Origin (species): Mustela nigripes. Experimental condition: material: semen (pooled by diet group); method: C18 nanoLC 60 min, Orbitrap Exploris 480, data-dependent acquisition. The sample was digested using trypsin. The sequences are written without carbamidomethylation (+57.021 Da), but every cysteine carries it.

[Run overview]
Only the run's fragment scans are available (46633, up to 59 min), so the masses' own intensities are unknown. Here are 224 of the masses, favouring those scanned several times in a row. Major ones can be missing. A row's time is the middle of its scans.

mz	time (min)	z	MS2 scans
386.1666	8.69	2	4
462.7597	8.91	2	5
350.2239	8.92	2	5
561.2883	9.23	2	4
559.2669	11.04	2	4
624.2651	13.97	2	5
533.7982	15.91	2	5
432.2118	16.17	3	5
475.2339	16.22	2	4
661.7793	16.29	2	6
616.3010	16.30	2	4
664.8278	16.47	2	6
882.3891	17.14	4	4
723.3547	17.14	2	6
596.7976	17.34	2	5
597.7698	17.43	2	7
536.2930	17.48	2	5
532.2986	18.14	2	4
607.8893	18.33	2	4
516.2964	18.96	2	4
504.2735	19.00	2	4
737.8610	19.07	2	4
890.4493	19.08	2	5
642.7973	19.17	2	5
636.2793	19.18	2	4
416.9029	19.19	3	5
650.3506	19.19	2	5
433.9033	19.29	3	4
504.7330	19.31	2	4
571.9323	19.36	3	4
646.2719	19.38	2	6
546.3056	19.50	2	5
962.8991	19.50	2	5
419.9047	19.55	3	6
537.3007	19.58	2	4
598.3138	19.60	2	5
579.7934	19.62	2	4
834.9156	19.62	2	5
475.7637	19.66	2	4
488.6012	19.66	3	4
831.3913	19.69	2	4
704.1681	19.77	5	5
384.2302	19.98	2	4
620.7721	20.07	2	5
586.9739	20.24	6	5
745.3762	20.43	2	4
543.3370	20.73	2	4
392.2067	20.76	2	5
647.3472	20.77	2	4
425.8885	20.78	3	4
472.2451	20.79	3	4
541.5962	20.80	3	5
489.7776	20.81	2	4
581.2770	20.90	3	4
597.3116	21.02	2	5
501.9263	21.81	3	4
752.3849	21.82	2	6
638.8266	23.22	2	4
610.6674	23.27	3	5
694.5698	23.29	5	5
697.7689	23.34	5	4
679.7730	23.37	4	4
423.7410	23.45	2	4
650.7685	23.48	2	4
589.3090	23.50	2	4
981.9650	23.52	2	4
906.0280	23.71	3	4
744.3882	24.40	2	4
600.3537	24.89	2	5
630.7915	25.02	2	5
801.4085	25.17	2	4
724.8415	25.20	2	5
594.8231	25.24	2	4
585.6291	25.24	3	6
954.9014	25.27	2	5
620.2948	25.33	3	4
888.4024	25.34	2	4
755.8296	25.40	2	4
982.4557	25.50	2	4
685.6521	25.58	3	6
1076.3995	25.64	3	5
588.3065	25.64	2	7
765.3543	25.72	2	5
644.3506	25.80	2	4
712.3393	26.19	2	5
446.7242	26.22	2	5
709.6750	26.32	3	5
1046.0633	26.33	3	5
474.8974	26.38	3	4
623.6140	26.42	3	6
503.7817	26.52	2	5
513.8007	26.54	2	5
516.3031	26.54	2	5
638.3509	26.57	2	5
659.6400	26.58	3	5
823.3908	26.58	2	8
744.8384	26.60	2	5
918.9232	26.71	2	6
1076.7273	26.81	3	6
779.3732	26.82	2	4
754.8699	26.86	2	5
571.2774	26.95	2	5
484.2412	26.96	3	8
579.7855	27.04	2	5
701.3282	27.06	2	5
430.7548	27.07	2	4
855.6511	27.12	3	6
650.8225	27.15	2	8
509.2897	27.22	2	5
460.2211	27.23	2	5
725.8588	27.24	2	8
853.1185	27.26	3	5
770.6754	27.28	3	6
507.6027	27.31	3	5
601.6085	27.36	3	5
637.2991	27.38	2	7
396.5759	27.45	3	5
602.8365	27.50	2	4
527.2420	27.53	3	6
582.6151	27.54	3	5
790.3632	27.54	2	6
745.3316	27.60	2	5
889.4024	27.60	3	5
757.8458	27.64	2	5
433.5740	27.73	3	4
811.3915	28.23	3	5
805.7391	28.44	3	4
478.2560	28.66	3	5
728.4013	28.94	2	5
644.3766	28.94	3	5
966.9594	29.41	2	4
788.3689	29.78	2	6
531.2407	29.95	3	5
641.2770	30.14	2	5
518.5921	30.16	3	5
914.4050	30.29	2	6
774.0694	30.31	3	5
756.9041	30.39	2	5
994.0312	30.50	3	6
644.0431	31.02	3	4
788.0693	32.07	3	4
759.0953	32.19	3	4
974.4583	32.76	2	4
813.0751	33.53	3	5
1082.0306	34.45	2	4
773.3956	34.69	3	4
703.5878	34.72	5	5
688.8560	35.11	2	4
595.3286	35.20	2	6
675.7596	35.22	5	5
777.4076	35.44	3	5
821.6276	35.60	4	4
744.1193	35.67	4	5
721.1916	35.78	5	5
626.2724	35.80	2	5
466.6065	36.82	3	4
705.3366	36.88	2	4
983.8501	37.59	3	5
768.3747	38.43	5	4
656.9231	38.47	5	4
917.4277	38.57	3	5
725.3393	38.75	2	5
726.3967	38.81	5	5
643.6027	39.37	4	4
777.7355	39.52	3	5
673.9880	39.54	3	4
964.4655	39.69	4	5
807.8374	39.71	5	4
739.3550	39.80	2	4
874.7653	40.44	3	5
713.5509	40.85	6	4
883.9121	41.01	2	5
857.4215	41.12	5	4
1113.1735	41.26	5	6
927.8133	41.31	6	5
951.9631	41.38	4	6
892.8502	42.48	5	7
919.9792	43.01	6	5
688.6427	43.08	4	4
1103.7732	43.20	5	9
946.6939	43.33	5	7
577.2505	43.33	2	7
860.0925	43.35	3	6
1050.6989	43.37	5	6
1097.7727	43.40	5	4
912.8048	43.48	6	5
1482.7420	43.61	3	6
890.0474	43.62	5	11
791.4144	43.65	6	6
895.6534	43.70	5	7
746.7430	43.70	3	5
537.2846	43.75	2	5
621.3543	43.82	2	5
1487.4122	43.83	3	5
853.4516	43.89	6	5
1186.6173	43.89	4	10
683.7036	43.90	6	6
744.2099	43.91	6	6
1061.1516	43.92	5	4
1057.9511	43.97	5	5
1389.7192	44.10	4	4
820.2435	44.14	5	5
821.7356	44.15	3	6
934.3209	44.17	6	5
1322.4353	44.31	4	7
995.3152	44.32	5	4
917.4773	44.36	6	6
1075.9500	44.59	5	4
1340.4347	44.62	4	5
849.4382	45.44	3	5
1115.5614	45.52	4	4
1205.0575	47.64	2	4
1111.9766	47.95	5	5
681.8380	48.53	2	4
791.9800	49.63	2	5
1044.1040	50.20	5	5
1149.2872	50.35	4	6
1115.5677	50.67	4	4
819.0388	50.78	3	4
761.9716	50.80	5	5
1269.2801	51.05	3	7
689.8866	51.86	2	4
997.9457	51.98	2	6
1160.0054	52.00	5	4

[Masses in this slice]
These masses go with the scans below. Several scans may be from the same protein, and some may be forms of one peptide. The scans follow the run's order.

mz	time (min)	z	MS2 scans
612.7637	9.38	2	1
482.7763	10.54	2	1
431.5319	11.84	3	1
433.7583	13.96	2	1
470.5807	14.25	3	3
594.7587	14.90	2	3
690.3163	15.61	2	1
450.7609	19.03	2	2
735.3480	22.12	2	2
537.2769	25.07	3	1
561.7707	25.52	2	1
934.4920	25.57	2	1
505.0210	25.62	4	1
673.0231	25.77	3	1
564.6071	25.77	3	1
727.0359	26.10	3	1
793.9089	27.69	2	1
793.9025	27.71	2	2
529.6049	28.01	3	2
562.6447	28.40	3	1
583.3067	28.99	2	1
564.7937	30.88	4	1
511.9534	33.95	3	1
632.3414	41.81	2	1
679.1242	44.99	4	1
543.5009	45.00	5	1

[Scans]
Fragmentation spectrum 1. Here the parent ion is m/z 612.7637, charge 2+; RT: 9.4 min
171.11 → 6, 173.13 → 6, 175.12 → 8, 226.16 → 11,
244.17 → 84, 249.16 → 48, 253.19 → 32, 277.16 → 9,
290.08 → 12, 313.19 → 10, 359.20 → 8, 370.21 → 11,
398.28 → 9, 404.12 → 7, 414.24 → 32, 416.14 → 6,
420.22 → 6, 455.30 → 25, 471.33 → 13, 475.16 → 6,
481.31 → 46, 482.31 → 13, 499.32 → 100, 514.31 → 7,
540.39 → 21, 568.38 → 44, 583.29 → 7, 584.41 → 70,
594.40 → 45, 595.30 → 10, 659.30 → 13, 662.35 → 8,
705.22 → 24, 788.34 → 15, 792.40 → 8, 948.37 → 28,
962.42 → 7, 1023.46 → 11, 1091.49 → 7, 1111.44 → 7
Potential peptides: {"LYCENADDPK": "99%"}
Source protein: Isoleucine--tRNA ligase, mitochondrial (IARS2, M3XYB5, Mustela putorius)
Fragment ions:
| m/z | ion |
|---|---|
| 226.16 | y2-H2O |
| 244.17 | y2 |
| 249.16 | a2 |
| 277.16 | b2 |
| 359.20 | y3 |
| 404.12 | int. CEN |
| 416.14 | int. NADD |
| 475.16 | int. CENA |
| 659.30 | y6 |
| 788.34 | y7 |
| 948.37 | y8 |
| 1111.44 | y9 |

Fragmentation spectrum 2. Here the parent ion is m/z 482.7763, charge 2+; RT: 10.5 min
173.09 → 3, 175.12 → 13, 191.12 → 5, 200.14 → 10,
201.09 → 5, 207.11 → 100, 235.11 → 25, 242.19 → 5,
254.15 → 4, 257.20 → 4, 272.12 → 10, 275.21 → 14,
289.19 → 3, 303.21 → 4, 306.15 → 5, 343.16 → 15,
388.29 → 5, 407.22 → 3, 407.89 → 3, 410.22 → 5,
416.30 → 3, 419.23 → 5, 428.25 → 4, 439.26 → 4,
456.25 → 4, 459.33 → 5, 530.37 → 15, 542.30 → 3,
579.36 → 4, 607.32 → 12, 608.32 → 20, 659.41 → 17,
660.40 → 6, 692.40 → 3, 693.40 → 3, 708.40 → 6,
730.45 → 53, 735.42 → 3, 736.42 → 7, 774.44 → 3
Potential peptides: {"SFAEAAIKK": "99%"}
Source protein: Isoleucine--tRNA ligase, mitochondrial (IARS2, M3XYB5, Mustela putorius)
Fragment ions:
| m/z | ion |
|---|---|
| 173.09 | int. AE-CO |
| 201.09 | int. AE |
| 207.11 | a2 |
| 235.11 | b2 |
| 242.19 | int. IK |
| 257.20 | y2-H2O |
| 272.12 | int. AEA |
| 275.21 | y2 |
| 306.15 | b3 |
| 343.16 | int. AEAA |
| 388.29 | y3 |
| 439.26 | y8²⁺ |
| 459.33 | y4 |
| 530.37 | y5 |
| 659.41 | y6 |
| 730.45 | y7 |

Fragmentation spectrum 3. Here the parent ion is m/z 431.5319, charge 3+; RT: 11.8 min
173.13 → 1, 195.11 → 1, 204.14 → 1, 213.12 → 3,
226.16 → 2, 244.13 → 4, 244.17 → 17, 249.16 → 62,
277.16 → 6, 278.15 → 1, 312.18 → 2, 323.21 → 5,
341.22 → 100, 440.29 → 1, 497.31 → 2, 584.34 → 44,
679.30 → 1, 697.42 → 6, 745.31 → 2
Potential peptides: unassigned
Part of the spectrum fits: YISGVPPK (2+), giving y2 244.17, b2 277.16, y3 341.22, y4 440.29, y5 497.31, y6 584.34, y7 697.42

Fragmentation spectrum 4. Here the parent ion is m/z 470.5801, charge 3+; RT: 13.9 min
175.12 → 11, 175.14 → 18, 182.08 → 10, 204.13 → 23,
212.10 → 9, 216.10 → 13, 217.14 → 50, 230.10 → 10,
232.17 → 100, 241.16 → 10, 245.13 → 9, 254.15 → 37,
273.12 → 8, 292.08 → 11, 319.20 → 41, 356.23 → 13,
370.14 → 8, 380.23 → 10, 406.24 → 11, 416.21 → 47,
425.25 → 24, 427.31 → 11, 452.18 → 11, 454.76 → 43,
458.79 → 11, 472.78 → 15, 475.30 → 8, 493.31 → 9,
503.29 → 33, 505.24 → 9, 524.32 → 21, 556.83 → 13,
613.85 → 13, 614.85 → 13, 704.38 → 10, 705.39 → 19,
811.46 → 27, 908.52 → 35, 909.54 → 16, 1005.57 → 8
Potential peptides: {"IMCPPPGKIPN(deam)GK": "98%"}
Source protein: Membrane cofactor protein (CD46, A0A8U0SHP4, Mustela putorius)
Fragment ions:
| m/z | ion |
|---|---|
| 204.13 | y2 |
| 217.14 | a2 |
| 245.13 | b2 |
| 380.23 | int. PPGK |
| 406.24 | y8²⁺ |
| 416.21 | y4 |
| 454.76 | y9²⁺ |
| 493.31 | int. PPGKI |
| 503.29 | y10²⁺ |
| 811.46 | y8 |
| 908.52 | y9 |
| 1005.57 | y10 |

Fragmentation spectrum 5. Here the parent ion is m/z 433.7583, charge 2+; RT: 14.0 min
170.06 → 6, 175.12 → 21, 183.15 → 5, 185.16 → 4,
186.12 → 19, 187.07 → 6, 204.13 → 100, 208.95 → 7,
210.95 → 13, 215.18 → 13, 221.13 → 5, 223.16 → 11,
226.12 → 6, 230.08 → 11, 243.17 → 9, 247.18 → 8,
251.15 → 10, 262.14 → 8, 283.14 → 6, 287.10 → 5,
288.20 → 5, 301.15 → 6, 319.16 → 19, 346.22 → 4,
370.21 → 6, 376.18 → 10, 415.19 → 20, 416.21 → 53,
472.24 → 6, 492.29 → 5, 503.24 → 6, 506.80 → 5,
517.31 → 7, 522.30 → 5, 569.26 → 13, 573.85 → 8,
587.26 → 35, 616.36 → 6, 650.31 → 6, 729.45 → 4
Potential peptides: {"HLLAGLDK": "90%"}
Source protein: Periplakin (PPL, M3YTV4, Mustela putorius)
Fragment ions:
| m/z | ion |
|---|---|
| 223.16 | a2 |
| 251.15 | b2 |
| 262.14 | y2 |
| 346.22 | b3-H2O |
| 492.29 | b5 |
| 616.36 | y6 |
| 729.45 | y7 |

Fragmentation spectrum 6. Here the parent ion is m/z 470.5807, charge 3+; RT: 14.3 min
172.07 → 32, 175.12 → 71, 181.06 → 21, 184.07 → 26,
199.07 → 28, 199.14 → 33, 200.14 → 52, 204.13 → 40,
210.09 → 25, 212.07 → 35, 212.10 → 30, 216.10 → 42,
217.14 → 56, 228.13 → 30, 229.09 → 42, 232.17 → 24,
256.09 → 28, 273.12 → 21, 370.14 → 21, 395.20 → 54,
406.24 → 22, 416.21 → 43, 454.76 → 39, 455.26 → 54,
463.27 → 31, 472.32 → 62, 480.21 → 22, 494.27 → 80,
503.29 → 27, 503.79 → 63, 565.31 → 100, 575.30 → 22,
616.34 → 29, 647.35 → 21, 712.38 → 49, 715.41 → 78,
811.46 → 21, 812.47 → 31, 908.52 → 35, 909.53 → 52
The same precursor as scan 4 and at about the same time. Shared peaks include that scan's y2, y4, y8, y8²⁺, y9, y9²⁺ and y10²⁺.
Potential peptides: {"IMCPPPGKIPN(deam)GK": "85%"}
Source protein: Membrane cofactor protein (CD46, A0A8U0SHP4, Mustela putorius)
Fragment ions:
| m/z | ion |
|---|---|
| 204.13 | y2 |
| 217.14 | a2 |
| 406.24 | y8²⁺ |
| 416.21 | y4 |
| 454.76 | y9²⁺ |
| 503.29 | y10²⁺ |
| 811.46 | y8 |
| 908.52 | y9 |

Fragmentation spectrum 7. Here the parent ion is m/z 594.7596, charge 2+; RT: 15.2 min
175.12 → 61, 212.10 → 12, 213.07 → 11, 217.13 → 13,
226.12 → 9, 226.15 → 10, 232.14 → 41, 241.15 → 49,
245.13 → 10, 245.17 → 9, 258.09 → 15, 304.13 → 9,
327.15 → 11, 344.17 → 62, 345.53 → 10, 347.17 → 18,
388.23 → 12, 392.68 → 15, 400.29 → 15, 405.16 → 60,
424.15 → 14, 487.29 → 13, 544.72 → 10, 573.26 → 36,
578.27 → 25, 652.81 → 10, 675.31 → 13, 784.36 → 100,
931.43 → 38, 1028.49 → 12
Potential peptides: {"CPFPNPEN(deam)GR": "99%"}
Source protein: Membrane cofactor protein (CD46, A0A8U0SHP4, Mustela putorius)
Fragment ions:
| m/z | ion |
|---|---|
| 175.12 | y1 |
| 212.10 | int. PN |
| 217.13 | int. PF-CO |
| 232.14 | y2 |
| 245.13 | int. PF |
| 258.09 | b2 |
| 347.17 | y3 |
| 392.68 | y7²⁺ |
| 405.16 | b3 |
| 573.26 | y5 |
| 784.36 | y7 |
| 931.43 | y8 |
| 1028.49 | y9 |

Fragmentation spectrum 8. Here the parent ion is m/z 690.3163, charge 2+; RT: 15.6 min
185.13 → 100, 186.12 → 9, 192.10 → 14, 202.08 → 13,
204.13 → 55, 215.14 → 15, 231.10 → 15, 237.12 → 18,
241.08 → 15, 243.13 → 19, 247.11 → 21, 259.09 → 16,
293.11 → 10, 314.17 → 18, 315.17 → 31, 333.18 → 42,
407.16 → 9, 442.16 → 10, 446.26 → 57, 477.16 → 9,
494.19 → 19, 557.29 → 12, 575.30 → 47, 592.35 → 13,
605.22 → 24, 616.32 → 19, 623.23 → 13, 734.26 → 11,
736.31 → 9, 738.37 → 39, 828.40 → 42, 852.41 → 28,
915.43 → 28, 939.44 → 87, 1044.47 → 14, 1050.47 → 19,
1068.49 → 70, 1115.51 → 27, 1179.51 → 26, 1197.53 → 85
Potential peptides: {"YTAESPDALCPR": "90%"}
Source protein: Isoleucine--tRNA ligase, mitochondrial (IARS2, M3XYB5, Mustela putorius)
Fragment ions:
| m/z | ion |
|---|---|
| 237.12 | a2 |
| 247.11 | b2-H2O |
| 616.32 | y5 |
| 828.40 | y7 |
| 915.43 | y8 |
| 1044.47 | y9 |
| 1115.51 | y10 |

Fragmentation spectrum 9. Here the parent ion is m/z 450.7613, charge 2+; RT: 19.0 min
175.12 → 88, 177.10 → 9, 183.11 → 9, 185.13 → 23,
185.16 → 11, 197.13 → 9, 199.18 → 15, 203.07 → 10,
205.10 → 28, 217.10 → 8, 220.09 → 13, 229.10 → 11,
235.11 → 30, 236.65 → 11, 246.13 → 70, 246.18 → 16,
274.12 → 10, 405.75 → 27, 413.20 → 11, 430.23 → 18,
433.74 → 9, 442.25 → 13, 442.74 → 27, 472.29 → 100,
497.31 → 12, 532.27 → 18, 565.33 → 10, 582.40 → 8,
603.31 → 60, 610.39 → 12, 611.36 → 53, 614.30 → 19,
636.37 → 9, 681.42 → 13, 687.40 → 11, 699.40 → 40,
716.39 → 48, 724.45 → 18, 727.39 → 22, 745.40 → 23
Potential peptides: {"ALLAEVER": "80%"}
Source protein: Periplakin (PPL, M3YTV4, Mustela putorius), if the peptide is right
Fragment ions:
| m/z | ion |
|---|---|
| 175.12 | y1 |
| 185.13 | b2 |
| 442.25 | prec-NH3²⁺ |
| 532.27 | y4 |
| 603.31 | y5 |
| 716.39 | y6 |

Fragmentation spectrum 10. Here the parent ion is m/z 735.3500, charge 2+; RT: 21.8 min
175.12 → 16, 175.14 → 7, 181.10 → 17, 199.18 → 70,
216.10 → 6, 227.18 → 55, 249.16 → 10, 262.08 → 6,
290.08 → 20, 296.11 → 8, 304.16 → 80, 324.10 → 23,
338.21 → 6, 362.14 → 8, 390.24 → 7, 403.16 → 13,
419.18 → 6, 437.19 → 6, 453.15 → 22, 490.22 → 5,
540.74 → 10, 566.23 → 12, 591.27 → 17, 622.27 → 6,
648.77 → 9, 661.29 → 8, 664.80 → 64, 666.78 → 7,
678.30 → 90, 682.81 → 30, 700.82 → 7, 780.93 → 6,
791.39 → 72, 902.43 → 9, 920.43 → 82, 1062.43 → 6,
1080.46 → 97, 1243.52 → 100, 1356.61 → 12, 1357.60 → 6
Potential peptides: {"ILYCEISTADER": "99%"}
Source protein: Membrane cofactor protein (CD46, A0A8U0SHP4, Mustela putorius)
Fragment ions:
| m/z | ion |
|---|---|
| 175.12 | y1 |
| 199.18 | a2 |
| 227.18 | b2 |
| 262.08 | int. CE-CO |
| 290.08 | int. CE |
| 296.11 | int. YC-CO |
| 304.16 | y2 |
| 324.10 | int. YC |
| 390.24 | b3 |
| 403.16 | int. CEI |
| 419.18 | y3 |
| 437.19 | int. LYC |
| 453.15 | int. YCE |
| 490.22 | y4 |
| 540.74 | y9²⁺ |
| 566.23 | int. LYCE |
| 591.27 | y5 |
| 622.27 | y10²⁺ |
| 661.29 | b5-H2O |
| 678.30 | y6 |
| 791.39 | y7 |
| 902.43 | y8-H2O |
| 920.43 | y8 |
| 1080.46 | y9 |
| 1243.52 | y10 |
| 1356.61 | y11 |

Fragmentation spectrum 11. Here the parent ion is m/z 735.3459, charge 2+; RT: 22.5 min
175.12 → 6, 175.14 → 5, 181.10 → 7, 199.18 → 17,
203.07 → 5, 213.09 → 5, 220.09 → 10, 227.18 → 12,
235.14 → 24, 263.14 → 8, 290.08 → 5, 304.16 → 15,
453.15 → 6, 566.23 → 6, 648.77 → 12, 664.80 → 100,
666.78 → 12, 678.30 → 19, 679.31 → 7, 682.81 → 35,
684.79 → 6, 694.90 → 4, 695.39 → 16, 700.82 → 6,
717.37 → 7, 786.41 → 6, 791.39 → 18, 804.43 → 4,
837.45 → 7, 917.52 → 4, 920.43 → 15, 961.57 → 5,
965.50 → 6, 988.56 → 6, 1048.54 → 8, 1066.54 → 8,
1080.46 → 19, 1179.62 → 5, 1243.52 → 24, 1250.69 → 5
The same precursor as scan 10. Shared peaks include scan 10's b2, y1, y2, y6, y7, y8, y9 and y10.
Potential peptides: {"ILYCEISTADER": "90%"}
Source protein: Membrane cofactor protein (CD46, A0A8U0SHP4, Mustela putorius)
Fragment ions:
| m/z | ion |
|---|---|
| 175.12 | y1 |
| 199.18 | a2 |
| 227.18 | b2 |
| 304.16 | y2 |
| 453.15 | int. YCE |
| 566.23 | int. LYCE |
| 678.30 | y6 |
| 679.31 | b5 |
| 791.39 | y7 |
| 920.43 | y8 |
| 1080.46 | y9 |
| 1243.52 | y10 |

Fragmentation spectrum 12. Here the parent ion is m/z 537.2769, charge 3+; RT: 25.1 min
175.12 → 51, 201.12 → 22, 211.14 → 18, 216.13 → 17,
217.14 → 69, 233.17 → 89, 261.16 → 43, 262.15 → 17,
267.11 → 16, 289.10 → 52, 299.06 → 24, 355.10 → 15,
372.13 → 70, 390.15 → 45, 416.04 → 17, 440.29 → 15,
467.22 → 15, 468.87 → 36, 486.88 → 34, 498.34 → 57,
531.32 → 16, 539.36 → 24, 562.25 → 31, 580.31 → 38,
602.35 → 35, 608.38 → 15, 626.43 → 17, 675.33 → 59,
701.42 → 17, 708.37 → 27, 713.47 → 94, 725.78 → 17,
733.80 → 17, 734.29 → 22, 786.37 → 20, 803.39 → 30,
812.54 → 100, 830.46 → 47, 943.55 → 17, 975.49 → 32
Potential peptides: {"EHSLLQVQLEEER": "99%"}
Source protein: Periplakin (PPL, M3YTV4, Mustela putorius)
Fragment ions:
| m/z | ion |
|---|---|
| 175.12 | y1 |
| 267.11 | b2 |
| 467.22 | b4 |
| 562.25 | y4 |
| 580.31 | b5 |
| 675.33 | y5 |
| 708.37 | b6 |
| 786.37 | y6-NH3 |
| 803.39 | y6 |

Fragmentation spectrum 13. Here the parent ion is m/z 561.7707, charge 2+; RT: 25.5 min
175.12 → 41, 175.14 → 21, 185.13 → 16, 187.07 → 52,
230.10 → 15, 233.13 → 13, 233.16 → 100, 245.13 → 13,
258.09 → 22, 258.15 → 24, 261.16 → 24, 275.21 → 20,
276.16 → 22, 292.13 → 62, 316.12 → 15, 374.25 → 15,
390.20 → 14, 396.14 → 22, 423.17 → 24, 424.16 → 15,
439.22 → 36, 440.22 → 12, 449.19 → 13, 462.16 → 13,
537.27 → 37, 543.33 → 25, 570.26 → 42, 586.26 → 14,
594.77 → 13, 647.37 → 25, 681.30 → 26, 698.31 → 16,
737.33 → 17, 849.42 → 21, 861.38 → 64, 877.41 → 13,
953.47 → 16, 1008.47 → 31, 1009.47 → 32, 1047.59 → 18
Potential peptides: {"LFYQMYEK via the M+1 peak": "99%"}
Source protein: Isoleucine--tRNA ligase, mitochondrial (IARS2, M3XYB5, Mustela putorius)
Fragment ions:
| m/z | ion |
|---|---|
| 233.16 | a2 |
| 258.15 | y2-H2O |
| 261.16 | b2 |
| 276.16 | y2 |
| 423.17 | int. YQM |
| 439.22 | y3 |
| 570.26 | y4 |
| 698.31 | y5 |
| 861.38 | y6 |

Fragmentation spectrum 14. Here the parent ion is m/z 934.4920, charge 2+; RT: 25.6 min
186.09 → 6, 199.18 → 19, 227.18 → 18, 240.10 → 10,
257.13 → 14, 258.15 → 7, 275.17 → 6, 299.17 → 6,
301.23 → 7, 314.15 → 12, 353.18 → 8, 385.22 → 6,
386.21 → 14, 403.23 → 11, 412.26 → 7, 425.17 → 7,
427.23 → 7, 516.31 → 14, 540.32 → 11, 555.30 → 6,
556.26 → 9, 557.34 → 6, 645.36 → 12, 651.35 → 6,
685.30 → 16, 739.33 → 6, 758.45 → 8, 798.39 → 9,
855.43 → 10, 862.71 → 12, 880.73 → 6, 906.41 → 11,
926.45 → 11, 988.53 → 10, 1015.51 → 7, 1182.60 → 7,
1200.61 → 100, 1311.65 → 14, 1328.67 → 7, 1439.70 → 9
Potential peptides: {"LLGQQQPDTELEIQQK": "99%"}
Source protein: Isoleucine--tRNA ligase, mitochondrial (IARS2, M3XYB5, Mustela putorius)
Fragment ions:
| m/z | ion |
|---|---|
| 186.09 | int. GQ |
| 199.18 | a2 |
| 227.18 | b2 |
| 257.13 | int. QQ |
| 258.15 | y2-NH3 |
| 275.17 | y2 |
| 299.17 | int. LGQ |
| 314.15 | int. GQQ |
| 385.22 | y3-H2O |
| 386.21 | y3-NH3 |
| 403.23 | y3 |
| 412.26 | b4 |
| 516.31 | y4 |
| 540.32 | b5 |
| 556.26 | int. PDTEL |
| 645.36 | y5 |
| 651.35 | b6-NH3 |
| 685.30 | int. PDTELE |
| 758.45 | y6 |
| 988.53 | y8 |
| 1182.60 | y10-H2O |
| 1200.61 | y10 |
| 1311.65 | y11-NH3 |
| 1328.67 | y11 |
| 1439.70 | y12-NH3 |

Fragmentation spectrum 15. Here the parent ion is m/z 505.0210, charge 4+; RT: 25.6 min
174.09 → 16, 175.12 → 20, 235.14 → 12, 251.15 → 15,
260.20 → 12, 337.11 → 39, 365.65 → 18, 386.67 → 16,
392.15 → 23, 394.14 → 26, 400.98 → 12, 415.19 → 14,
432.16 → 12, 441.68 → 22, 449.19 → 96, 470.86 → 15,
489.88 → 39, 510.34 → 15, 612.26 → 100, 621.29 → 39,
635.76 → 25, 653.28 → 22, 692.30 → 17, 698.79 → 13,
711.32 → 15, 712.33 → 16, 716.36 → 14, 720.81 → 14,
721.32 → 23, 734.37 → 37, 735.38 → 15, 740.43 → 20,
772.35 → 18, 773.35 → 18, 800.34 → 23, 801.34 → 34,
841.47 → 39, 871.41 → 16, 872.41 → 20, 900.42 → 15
Potential peptides: {"TKDEFLINSQTTEHIIK": "90%"}
Source protein: Isoleucine--tRNA ligase, mitochondrial (IARS2, M3XYB5, Mustela putorius)
Fragment ions:
| m/z | ion |
|---|---|
| 260.20 | y2 |
| 510.34 | y4 |
| 621.29 | b5 |
| 716.36 | b6-H2O |
| 734.37 | b6 |
| 740.43 | y6 |
| 841.47 | y7 |

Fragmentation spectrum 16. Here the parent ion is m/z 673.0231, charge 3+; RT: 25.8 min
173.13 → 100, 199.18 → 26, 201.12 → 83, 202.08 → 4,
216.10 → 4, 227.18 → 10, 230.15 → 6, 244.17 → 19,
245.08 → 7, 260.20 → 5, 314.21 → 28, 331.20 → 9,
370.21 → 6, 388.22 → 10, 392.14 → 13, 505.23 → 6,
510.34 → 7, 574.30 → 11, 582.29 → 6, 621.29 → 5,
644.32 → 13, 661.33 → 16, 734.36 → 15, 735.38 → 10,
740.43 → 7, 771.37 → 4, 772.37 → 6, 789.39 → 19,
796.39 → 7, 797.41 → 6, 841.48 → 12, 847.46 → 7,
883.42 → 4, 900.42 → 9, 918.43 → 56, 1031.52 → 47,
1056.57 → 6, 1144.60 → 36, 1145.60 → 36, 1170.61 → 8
The same neutral mass as scan 15, in a different charge state and at about the same time. The peaks in common include that scan's b5, b6, y2, y4, y6 and y7.
Potential peptides: {"TKDEFLINSQTTEHIIK": "99%"}
Source protein: Isoleucine--tRNA ligase, mitochondrial (IARS2, M3XYB5, Mustela putorius)
Fragment ions:
| m/z | ion |
|---|---|
| 230.15 | b2 |
| 260.20 | y2 |
| 510.34 | y4 |
| 621.29 | b5 |
| 734.36 | b6 |
| 740.43 | y6 |
| 841.48 | y7 |
| 847.46 | b7 |
| 1056.57 | y9 |
| 1170.61 | y10 |

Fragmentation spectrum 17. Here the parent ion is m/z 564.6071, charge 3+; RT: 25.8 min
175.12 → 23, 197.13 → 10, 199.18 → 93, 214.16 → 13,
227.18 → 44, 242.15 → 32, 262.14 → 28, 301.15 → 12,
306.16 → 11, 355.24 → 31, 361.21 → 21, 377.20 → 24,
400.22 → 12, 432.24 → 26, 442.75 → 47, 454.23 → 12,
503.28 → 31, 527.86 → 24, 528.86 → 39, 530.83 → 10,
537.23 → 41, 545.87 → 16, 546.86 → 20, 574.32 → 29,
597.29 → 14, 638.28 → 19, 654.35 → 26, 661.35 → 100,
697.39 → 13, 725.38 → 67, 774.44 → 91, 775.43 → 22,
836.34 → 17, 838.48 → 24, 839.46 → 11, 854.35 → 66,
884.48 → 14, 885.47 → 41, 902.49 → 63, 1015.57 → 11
Potential peptides: {"KPGLEEAIESTCAMR": "99%"}
Source protein: Isoleucine--tRNA ligase, mitochondrial (IARS2, M3XYB5, Mustela putorius)
Fragment ions:
| m/z | ion |
|---|---|
| 175.12 | y1 |
| 306.16 | y2 |
| 377.20 | y3 |
| 537.23 | y4 |
| 597.29 | int. PGLEEA |
| 638.28 | y5 |
| 654.35 | b6 |
| 697.39 | a7 |
| 725.38 | b7 |
| 836.34 | y7-H2O |
| 838.48 | b8 |
| 854.35 | y7 |
Probable co-eluting peptide: LLQLSAAAVDK (2+), giving b2 227.18, y2 262.14, b3 355.24, y3 361.21, y4 432.24, y5 503.28, y7 661.35, y8 774.44, y9 902.49

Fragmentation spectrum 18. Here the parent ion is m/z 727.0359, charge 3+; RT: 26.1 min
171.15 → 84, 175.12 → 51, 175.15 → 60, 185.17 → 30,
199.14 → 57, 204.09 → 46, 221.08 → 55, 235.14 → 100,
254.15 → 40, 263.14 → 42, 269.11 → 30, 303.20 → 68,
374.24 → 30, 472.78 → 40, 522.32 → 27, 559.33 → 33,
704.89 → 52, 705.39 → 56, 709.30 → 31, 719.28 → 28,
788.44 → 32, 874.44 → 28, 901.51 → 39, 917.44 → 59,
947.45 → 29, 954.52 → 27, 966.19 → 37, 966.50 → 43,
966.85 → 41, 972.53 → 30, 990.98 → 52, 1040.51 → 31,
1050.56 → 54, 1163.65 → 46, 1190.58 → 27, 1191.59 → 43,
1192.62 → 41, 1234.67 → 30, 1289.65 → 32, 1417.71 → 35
Potential peptides: {"VVFSESIQVDKGDTEQEIR": "90%"}
Source protein: Periplakin (PPL, M3YTV4, Mustela putorius)
Fragment ions:
| m/z | ion |
|---|---|
| 171.15 | a2 |
| 175.12 | y1 |
| 199.14 | b2 |
| 917.44 | y16²⁺ |
| 947.45 | y8 |
| 990.98 | y17²⁺ |
| 1040.51 | y18²⁺ |
| 1190.58 | y10 |
| 1289.65 | b12 |
| 1417.71 | y12 |

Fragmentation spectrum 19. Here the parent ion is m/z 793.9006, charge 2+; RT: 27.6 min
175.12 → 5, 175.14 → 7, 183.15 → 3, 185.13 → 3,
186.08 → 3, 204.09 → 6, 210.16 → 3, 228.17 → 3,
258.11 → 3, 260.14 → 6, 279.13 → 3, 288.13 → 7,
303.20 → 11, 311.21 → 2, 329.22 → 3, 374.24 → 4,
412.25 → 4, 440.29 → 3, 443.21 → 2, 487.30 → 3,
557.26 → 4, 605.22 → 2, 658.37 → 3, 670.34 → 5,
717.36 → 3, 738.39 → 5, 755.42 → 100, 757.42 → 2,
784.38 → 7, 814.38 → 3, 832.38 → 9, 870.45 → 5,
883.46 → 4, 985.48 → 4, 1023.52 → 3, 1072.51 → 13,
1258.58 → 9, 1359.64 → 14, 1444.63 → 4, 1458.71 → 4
Potential peptides: {"KVTWSDDPPLCIR": "99%"}
Source protein: Membrane cofactor protein (CD46, A0A8U0SHP4, Mustela putorius)
Fragment ions:
| m/z | ion |
|---|---|
| 175.12 | y1 |
| 210.16 | b2-H2O |
| 228.17 | b2 |
| 260.14 | int. TW-CO |
| 288.13 | int. TW |
| 311.21 | b3-H2O |
| 329.22 | b3 |
| 658.37 | y5 |
| 717.36 | b6 |
| 738.39 | y6-NH3 |
| 755.42 | y6 |
| 814.38 | b7-H2O |
| 832.38 | b7 |
| 870.45 | y7 |
| 985.48 | y8 |
| 1072.51 | y9 |
| 1258.58 | y10 |
| 1359.64 | y11 |
| 1458.71 | y12 |

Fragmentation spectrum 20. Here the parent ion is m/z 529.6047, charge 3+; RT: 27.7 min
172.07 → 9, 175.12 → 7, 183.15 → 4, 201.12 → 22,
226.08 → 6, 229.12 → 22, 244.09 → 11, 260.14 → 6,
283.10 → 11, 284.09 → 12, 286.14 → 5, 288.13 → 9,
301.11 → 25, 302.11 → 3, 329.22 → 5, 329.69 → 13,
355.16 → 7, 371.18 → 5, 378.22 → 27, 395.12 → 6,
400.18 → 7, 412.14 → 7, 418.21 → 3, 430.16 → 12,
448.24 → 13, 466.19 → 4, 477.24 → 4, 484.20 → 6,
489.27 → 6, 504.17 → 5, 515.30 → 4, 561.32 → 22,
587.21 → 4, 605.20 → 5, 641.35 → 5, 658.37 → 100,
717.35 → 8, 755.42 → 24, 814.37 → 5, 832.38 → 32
Same neutral mass as scan 19, in a different charge state and at about the same time. Recurring here: scan 19's b3, b6, b7, y1, y5 and y6.
Potential peptides: {"KVTWSDDPPLCIR": "99%"}
Source protein: Membrane cofactor protein (CD46, A0A8U0SHP4, Mustela putorius)
Fragment ions:
| m/z | ion |
|---|---|
| 175.12 | y1 |
| 201.12 | int. VT |
| 260.14 | int. TW-CO |
| 288.13 | int. TW |
| 329.22 | b3 |
| 329.69 | y5²⁺ |
| 371.18 | int. PLC |
| 378.22 | y6²⁺ |
| 448.24 | y3 |
| 504.17 | int. WSDD |
| 515.30 | b4 |
| 561.32 | y4 |
| 641.35 | y5-NH3 |
| 658.37 | y5 |
| 717.35 | b6 |
| 755.42 | y6 |
| 814.37 | b7-H2O |
| 832.38 | b7 |

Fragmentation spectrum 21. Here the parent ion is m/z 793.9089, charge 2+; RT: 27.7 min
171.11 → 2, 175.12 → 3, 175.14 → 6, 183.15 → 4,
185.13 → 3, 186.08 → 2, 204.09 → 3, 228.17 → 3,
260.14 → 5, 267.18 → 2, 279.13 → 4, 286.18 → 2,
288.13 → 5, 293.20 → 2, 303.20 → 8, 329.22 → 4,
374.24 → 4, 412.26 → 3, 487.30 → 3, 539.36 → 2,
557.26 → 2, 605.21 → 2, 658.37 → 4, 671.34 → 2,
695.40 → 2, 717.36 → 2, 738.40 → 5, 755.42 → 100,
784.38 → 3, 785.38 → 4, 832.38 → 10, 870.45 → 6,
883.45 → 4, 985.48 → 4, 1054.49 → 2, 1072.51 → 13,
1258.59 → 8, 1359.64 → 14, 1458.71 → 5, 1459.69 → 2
Same neutral mass as scan 20, in a different charge state and at about the same time. Recurring here: that scan's b3, b6, b7, y1, y5 and y6.
Potential peptides: {"KVTWSDDPPLCIR": "90%"}
Source protein: Membrane cofactor protein (CD46, A0A8U0SHP4, Mustela putorius)
Fragment ions:
| m/z | ion |
|---|---|
| 175.12 | y1 |
| 228.17 | b2 |
| 260.14 | int. TW-CO |
| 288.13 | int. TW |
| 329.22 | b3 |
| 658.37 | y5 |
| 717.36 | b6 |
| 738.40 | y6-NH3 |
| 755.42 | y6 |
| 832.38 | b7 |
| 870.45 | y7 |
| 985.48 | y8 |
| 1072.51 | y9 |
| 1258.59 | y10 |
| 1359.64 | y11 |
| 1458.71 | y12 |

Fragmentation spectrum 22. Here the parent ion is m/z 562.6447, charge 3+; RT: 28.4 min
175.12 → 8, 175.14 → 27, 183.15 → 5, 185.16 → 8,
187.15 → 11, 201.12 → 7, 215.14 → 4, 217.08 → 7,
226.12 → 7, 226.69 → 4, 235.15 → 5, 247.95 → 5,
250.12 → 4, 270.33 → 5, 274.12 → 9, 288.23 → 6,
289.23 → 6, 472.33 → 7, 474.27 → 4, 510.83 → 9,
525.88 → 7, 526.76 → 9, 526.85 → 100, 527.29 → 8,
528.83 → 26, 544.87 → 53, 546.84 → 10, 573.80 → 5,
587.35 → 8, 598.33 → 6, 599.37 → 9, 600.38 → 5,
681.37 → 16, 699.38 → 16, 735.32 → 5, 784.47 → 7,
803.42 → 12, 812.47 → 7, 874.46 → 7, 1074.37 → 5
Potential peptides: {"RQELATLASELQAQK": "99%"}
Source protein: Periplakin (PPL, M3YTV4, Mustela putorius)
Fragment ions:
| m/z | ion |
|---|---|
| 474.27 | y4 |
| 527.29 | b4 |
| 587.35 | y5 |
| 598.33 | b5 |
| 681.37 | b6-H2O |
| 699.38 | b6 |
| 784.47 | a7 |
| 803.42 | y7 |
| 812.47 | b7 |
| 874.46 | y8 |

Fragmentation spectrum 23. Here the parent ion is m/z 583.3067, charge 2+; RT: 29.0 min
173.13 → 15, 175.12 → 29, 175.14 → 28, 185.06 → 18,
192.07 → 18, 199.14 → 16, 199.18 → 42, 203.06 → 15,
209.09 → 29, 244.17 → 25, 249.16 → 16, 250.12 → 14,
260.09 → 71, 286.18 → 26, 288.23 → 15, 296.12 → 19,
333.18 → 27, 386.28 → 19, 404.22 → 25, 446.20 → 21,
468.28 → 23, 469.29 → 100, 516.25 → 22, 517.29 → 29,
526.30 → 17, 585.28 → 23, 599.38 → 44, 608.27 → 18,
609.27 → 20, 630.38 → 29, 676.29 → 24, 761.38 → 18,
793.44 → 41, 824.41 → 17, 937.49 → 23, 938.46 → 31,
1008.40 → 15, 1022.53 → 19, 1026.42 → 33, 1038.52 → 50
Potential peptides: {"SGDLYILAADK": "99%"}
Source protein: Isoleucine--tRNA ligase, mitochondrial (IARS2, M3XYB5, Mustela putorius)
Fragment ions:
| m/z | ion |
|---|---|
| 260.09 | b3 |
| 333.18 | y3 |
| 404.22 | y4 |
| 517.29 | y5 |
| 630.38 | y6 |
| 793.44 | y7 |

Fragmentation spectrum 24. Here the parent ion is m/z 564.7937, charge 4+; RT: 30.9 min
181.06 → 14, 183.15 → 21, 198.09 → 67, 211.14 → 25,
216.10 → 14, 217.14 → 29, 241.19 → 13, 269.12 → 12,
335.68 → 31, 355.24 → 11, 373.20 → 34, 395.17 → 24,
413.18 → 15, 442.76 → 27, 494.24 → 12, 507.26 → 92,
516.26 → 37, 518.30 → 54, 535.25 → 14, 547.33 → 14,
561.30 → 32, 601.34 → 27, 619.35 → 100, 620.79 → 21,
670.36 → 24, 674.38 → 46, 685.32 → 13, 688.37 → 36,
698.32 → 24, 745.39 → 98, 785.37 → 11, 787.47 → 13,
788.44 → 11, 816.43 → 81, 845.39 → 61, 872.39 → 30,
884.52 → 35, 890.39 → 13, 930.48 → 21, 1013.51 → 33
Potential peptides: {"KGTFLINLEGGDIREESSYK": "60%"}
Source protein: Isoleucine--tRNA ligase, mitochondrial (IARS2, M3XYB5, Mustela putorius), if the peptide is right
Fragment ions:
| m/z | ion |
|---|---|
| 547.33 | b5 |
| 620.79 | y11²⁺ |
| 685.32 | y12²⁺ |
| 930.48 | b17²⁺ |
Probable co-eluting peptide: MLPLISTPTR (2+), giving y5 561.30, y6 674.38, y7 787.47, y8 884.52

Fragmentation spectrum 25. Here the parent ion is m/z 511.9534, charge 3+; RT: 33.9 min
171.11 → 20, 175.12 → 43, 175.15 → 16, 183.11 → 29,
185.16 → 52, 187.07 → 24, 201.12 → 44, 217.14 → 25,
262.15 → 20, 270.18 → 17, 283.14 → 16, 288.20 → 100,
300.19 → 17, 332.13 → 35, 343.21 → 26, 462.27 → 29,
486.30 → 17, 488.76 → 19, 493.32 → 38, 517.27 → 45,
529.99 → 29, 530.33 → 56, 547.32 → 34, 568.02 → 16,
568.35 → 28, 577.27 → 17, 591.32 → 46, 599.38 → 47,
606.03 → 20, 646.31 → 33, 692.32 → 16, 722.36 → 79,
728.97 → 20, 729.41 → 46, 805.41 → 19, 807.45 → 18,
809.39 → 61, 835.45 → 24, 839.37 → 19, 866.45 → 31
Potential peptides: {"KGTFLINLEGGDIR via the M+1 peak": "80%"}
Source protein: Isoleucine--tRNA ligase, mitochondrial (IARS2, M3XYB5, Mustela putorius), if the peptide is right
Fragment ions:
| m/z | ion |
|---|---|
| 175.12 | y1 |
| 288.20 | y2 |
| 517.27 | y5 |
| 547.32 | b5 |
| 646.31 | y6 |

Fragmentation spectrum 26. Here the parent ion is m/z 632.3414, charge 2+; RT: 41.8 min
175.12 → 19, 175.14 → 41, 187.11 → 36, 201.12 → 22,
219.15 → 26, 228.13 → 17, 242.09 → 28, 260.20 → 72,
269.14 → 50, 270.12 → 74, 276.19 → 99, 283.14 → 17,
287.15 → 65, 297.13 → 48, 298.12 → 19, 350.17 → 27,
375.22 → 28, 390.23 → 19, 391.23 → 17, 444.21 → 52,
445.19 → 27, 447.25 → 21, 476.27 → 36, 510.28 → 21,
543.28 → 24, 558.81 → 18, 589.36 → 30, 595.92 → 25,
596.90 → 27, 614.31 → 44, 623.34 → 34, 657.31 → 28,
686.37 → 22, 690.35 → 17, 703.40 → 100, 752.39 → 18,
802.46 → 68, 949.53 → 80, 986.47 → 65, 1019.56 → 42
Potential peptides: {"QWFVNLTDIK": "99%"}
Source protein: Isoleucine--tRNA ligase, mitochondrial (IARS2, M3XYB5, Mustela putorius)
Fragment ions:
| m/z | ion |
|---|---|
| 228.13 | int. NL |
| 260.20 | y2 |
| 287.15 | a2 |
| 297.13 | b2-H2O |
| 298.12 | b2-NH3 |
| 375.22 | y3 |
| 444.21 | b3-H2O |
| 445.19 | b3-NH3 |
| 476.27 | y4 |
| 543.28 | b4-H2O |
| 589.36 | y5 |
| 623.34 | prec-H2O²⁺ |
| 657.31 | b5-H2O |
| 686.37 | y6-NH3 |
| 703.40 | y6 |
| 802.46 | y7 |
| 949.53 | y8 |
| 986.47 | b8-H2O |

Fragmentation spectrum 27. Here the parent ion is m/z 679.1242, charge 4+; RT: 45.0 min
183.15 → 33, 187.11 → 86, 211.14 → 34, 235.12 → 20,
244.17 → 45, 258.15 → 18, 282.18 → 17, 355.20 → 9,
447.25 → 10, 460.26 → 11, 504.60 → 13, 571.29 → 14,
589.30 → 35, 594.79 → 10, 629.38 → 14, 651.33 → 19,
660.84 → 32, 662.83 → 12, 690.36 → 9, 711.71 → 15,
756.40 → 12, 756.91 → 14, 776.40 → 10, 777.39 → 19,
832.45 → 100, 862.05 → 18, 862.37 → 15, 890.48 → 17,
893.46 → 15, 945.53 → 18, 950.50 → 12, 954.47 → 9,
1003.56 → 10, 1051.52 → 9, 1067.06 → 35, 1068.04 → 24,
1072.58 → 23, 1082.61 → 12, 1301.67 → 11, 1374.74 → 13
Potential peptides: {"SVAPILPHLAEEVFQHIPYAKEPK": "90%"}
Source protein: Isoleucine--tRNA ligase, mitochondrial (IARS2, M3XYB5, Mustela putorius)
Fragment ions:
| m/z | ion |
|---|---|
| 183.15 | int. PI-CO |
| 187.11 | b2 |
| 211.14 | int. PI |
| 235.12 | int. PH |
| 244.17 | y2 |
| 258.15 | b3 |
| 282.18 | int. API |
| 355.20 | b4 |
| 460.26 | int. PYAK |
| 589.30 | int. PYAKE |
| 711.71 | y18³⁺ |
| 832.45 | y7 |
| 893.46 | y15²⁺ |
| 945.53 | y8 |
| 1067.06 | y18²⁺ |
| 1082.61 | y9 |

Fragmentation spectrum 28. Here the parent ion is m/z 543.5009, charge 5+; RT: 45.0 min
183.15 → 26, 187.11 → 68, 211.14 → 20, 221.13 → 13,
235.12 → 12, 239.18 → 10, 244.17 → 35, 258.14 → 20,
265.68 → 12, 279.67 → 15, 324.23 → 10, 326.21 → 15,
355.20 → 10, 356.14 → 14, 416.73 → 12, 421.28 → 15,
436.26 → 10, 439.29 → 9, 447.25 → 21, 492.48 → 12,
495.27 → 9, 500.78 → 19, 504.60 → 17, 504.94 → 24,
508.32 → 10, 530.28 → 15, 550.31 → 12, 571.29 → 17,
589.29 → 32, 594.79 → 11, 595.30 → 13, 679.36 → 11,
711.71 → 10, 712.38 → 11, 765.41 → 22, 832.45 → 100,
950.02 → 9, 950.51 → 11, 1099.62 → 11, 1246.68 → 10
Same neutral mass as scan 27, in a different charge state and at about the same time. The peaks in common include that scan's b2, b3, b4, y2, y7 and y18³⁺.
Potential peptides: {"SVAPILPHLAEEVFQHIPYAKEPK": "90%"}
Source protein: Isoleucine--tRNA ligase, mitochondrial (IARS2, M3XYB5, Mustela putorius)
Fragment ions:
| m/z | ion |
|---|---|
| 187.11 | b2 |
| 244.17 | y2 |
| 258.14 | b3 |
| 324.23 | int. PIL |
| 355.20 | b4 |
| 416.73 | y7²⁺ |
| 421.28 | int. PILP |
| 589.29 | int. PYAKE |
| 679.36 | y11²⁺ |
| 711.71 | y18³⁺ |
| 832.45 | y7 |

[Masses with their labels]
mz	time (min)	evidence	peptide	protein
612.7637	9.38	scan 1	LYCENADDPK	IARS2
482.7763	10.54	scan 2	SFAEAAIKK	IARS2
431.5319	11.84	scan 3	unassigned	-
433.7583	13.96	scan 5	HLLAGLDK	PPL
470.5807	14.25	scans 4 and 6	IMCPPPGKIPN(deam)GK	CD46
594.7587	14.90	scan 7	CPFPNPEN(deam)GR	CD46
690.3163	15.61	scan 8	YTAESPDALCPR	IARS2
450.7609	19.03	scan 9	ALLAEVER (uncertain)	PPL, if the peptide is right
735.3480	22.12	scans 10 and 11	ILYCEISTADER	CD46
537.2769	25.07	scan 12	EHSLLQVQLEEER	PPL
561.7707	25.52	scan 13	LFYQMYEK via the M+1 peak	IARS2
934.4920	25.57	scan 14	LLGQQQPDTELEIQQK	IARS2
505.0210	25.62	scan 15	TKDEFLINSQTTEHIIK	IARS2
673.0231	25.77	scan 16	TKDEFLINSQTTEHIIK	IARS2
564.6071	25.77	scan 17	KPGLEEAIESTCAMR	IARS2
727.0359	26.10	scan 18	VVFSESIQVDKGDTEQEIR	PPL
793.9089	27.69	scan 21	KVTWSDDPPLCIR	CD46
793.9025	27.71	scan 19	KVTWSDDPPLCIR	CD46
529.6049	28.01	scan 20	KVTWSDDPPLCIR	CD46
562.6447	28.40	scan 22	RQELATLASELQAQK	PPL
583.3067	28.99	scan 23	SGDLYILAADK	IARS2
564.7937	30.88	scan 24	KGTFLINLEGGDIREESSYK (uncertain)	IARS2, if the peptide is right
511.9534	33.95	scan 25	KGTFLINLEGGDIR via the M+1 peak (uncertain)	IARS2, if the peptide is right
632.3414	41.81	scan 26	QWFVNLTDIK	IARS2
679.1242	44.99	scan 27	SVAPILPHLAEEVFQHIPYAKEPK	IARS2
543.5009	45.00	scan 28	SVAPILPHLAEEVFQHIPYAKEPK	IARS2

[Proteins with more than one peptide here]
- Scans 1, 2, 8, 13, 14, 15, 16, 17, 23, 26, 27 and 28: 10 peptides of Isoleucine--tRNA ligase, mitochondrial (IARS2, M3XYB5, Mustela putorius). These scans cover residues 134-149, 245-253, 285-292, 385-395, 539-548, 598-614, 865-874, 892-915, 931-945 and 1051-1062 of its 1074 residues. Scans 24 and 25 may belong here too.
- Scans 4, 6, 7, 10, 11, 19, 20 and 21: 4 peptides of Membrane cofactor protein (CD46, A0A8U0SHP4, Mustela putorius). These scans cover residues 145-182 and 238-247 of its 458 residues.
- Scans 5, 12, 18 and 22: 4 peptides of Periplakin (PPL, M3YTV4, Mustela putorius). These scans cover residues 506-513, 652-666, 1458-1470 and 1499-1517 of its 1756 residues. Scan 9 may belong here too.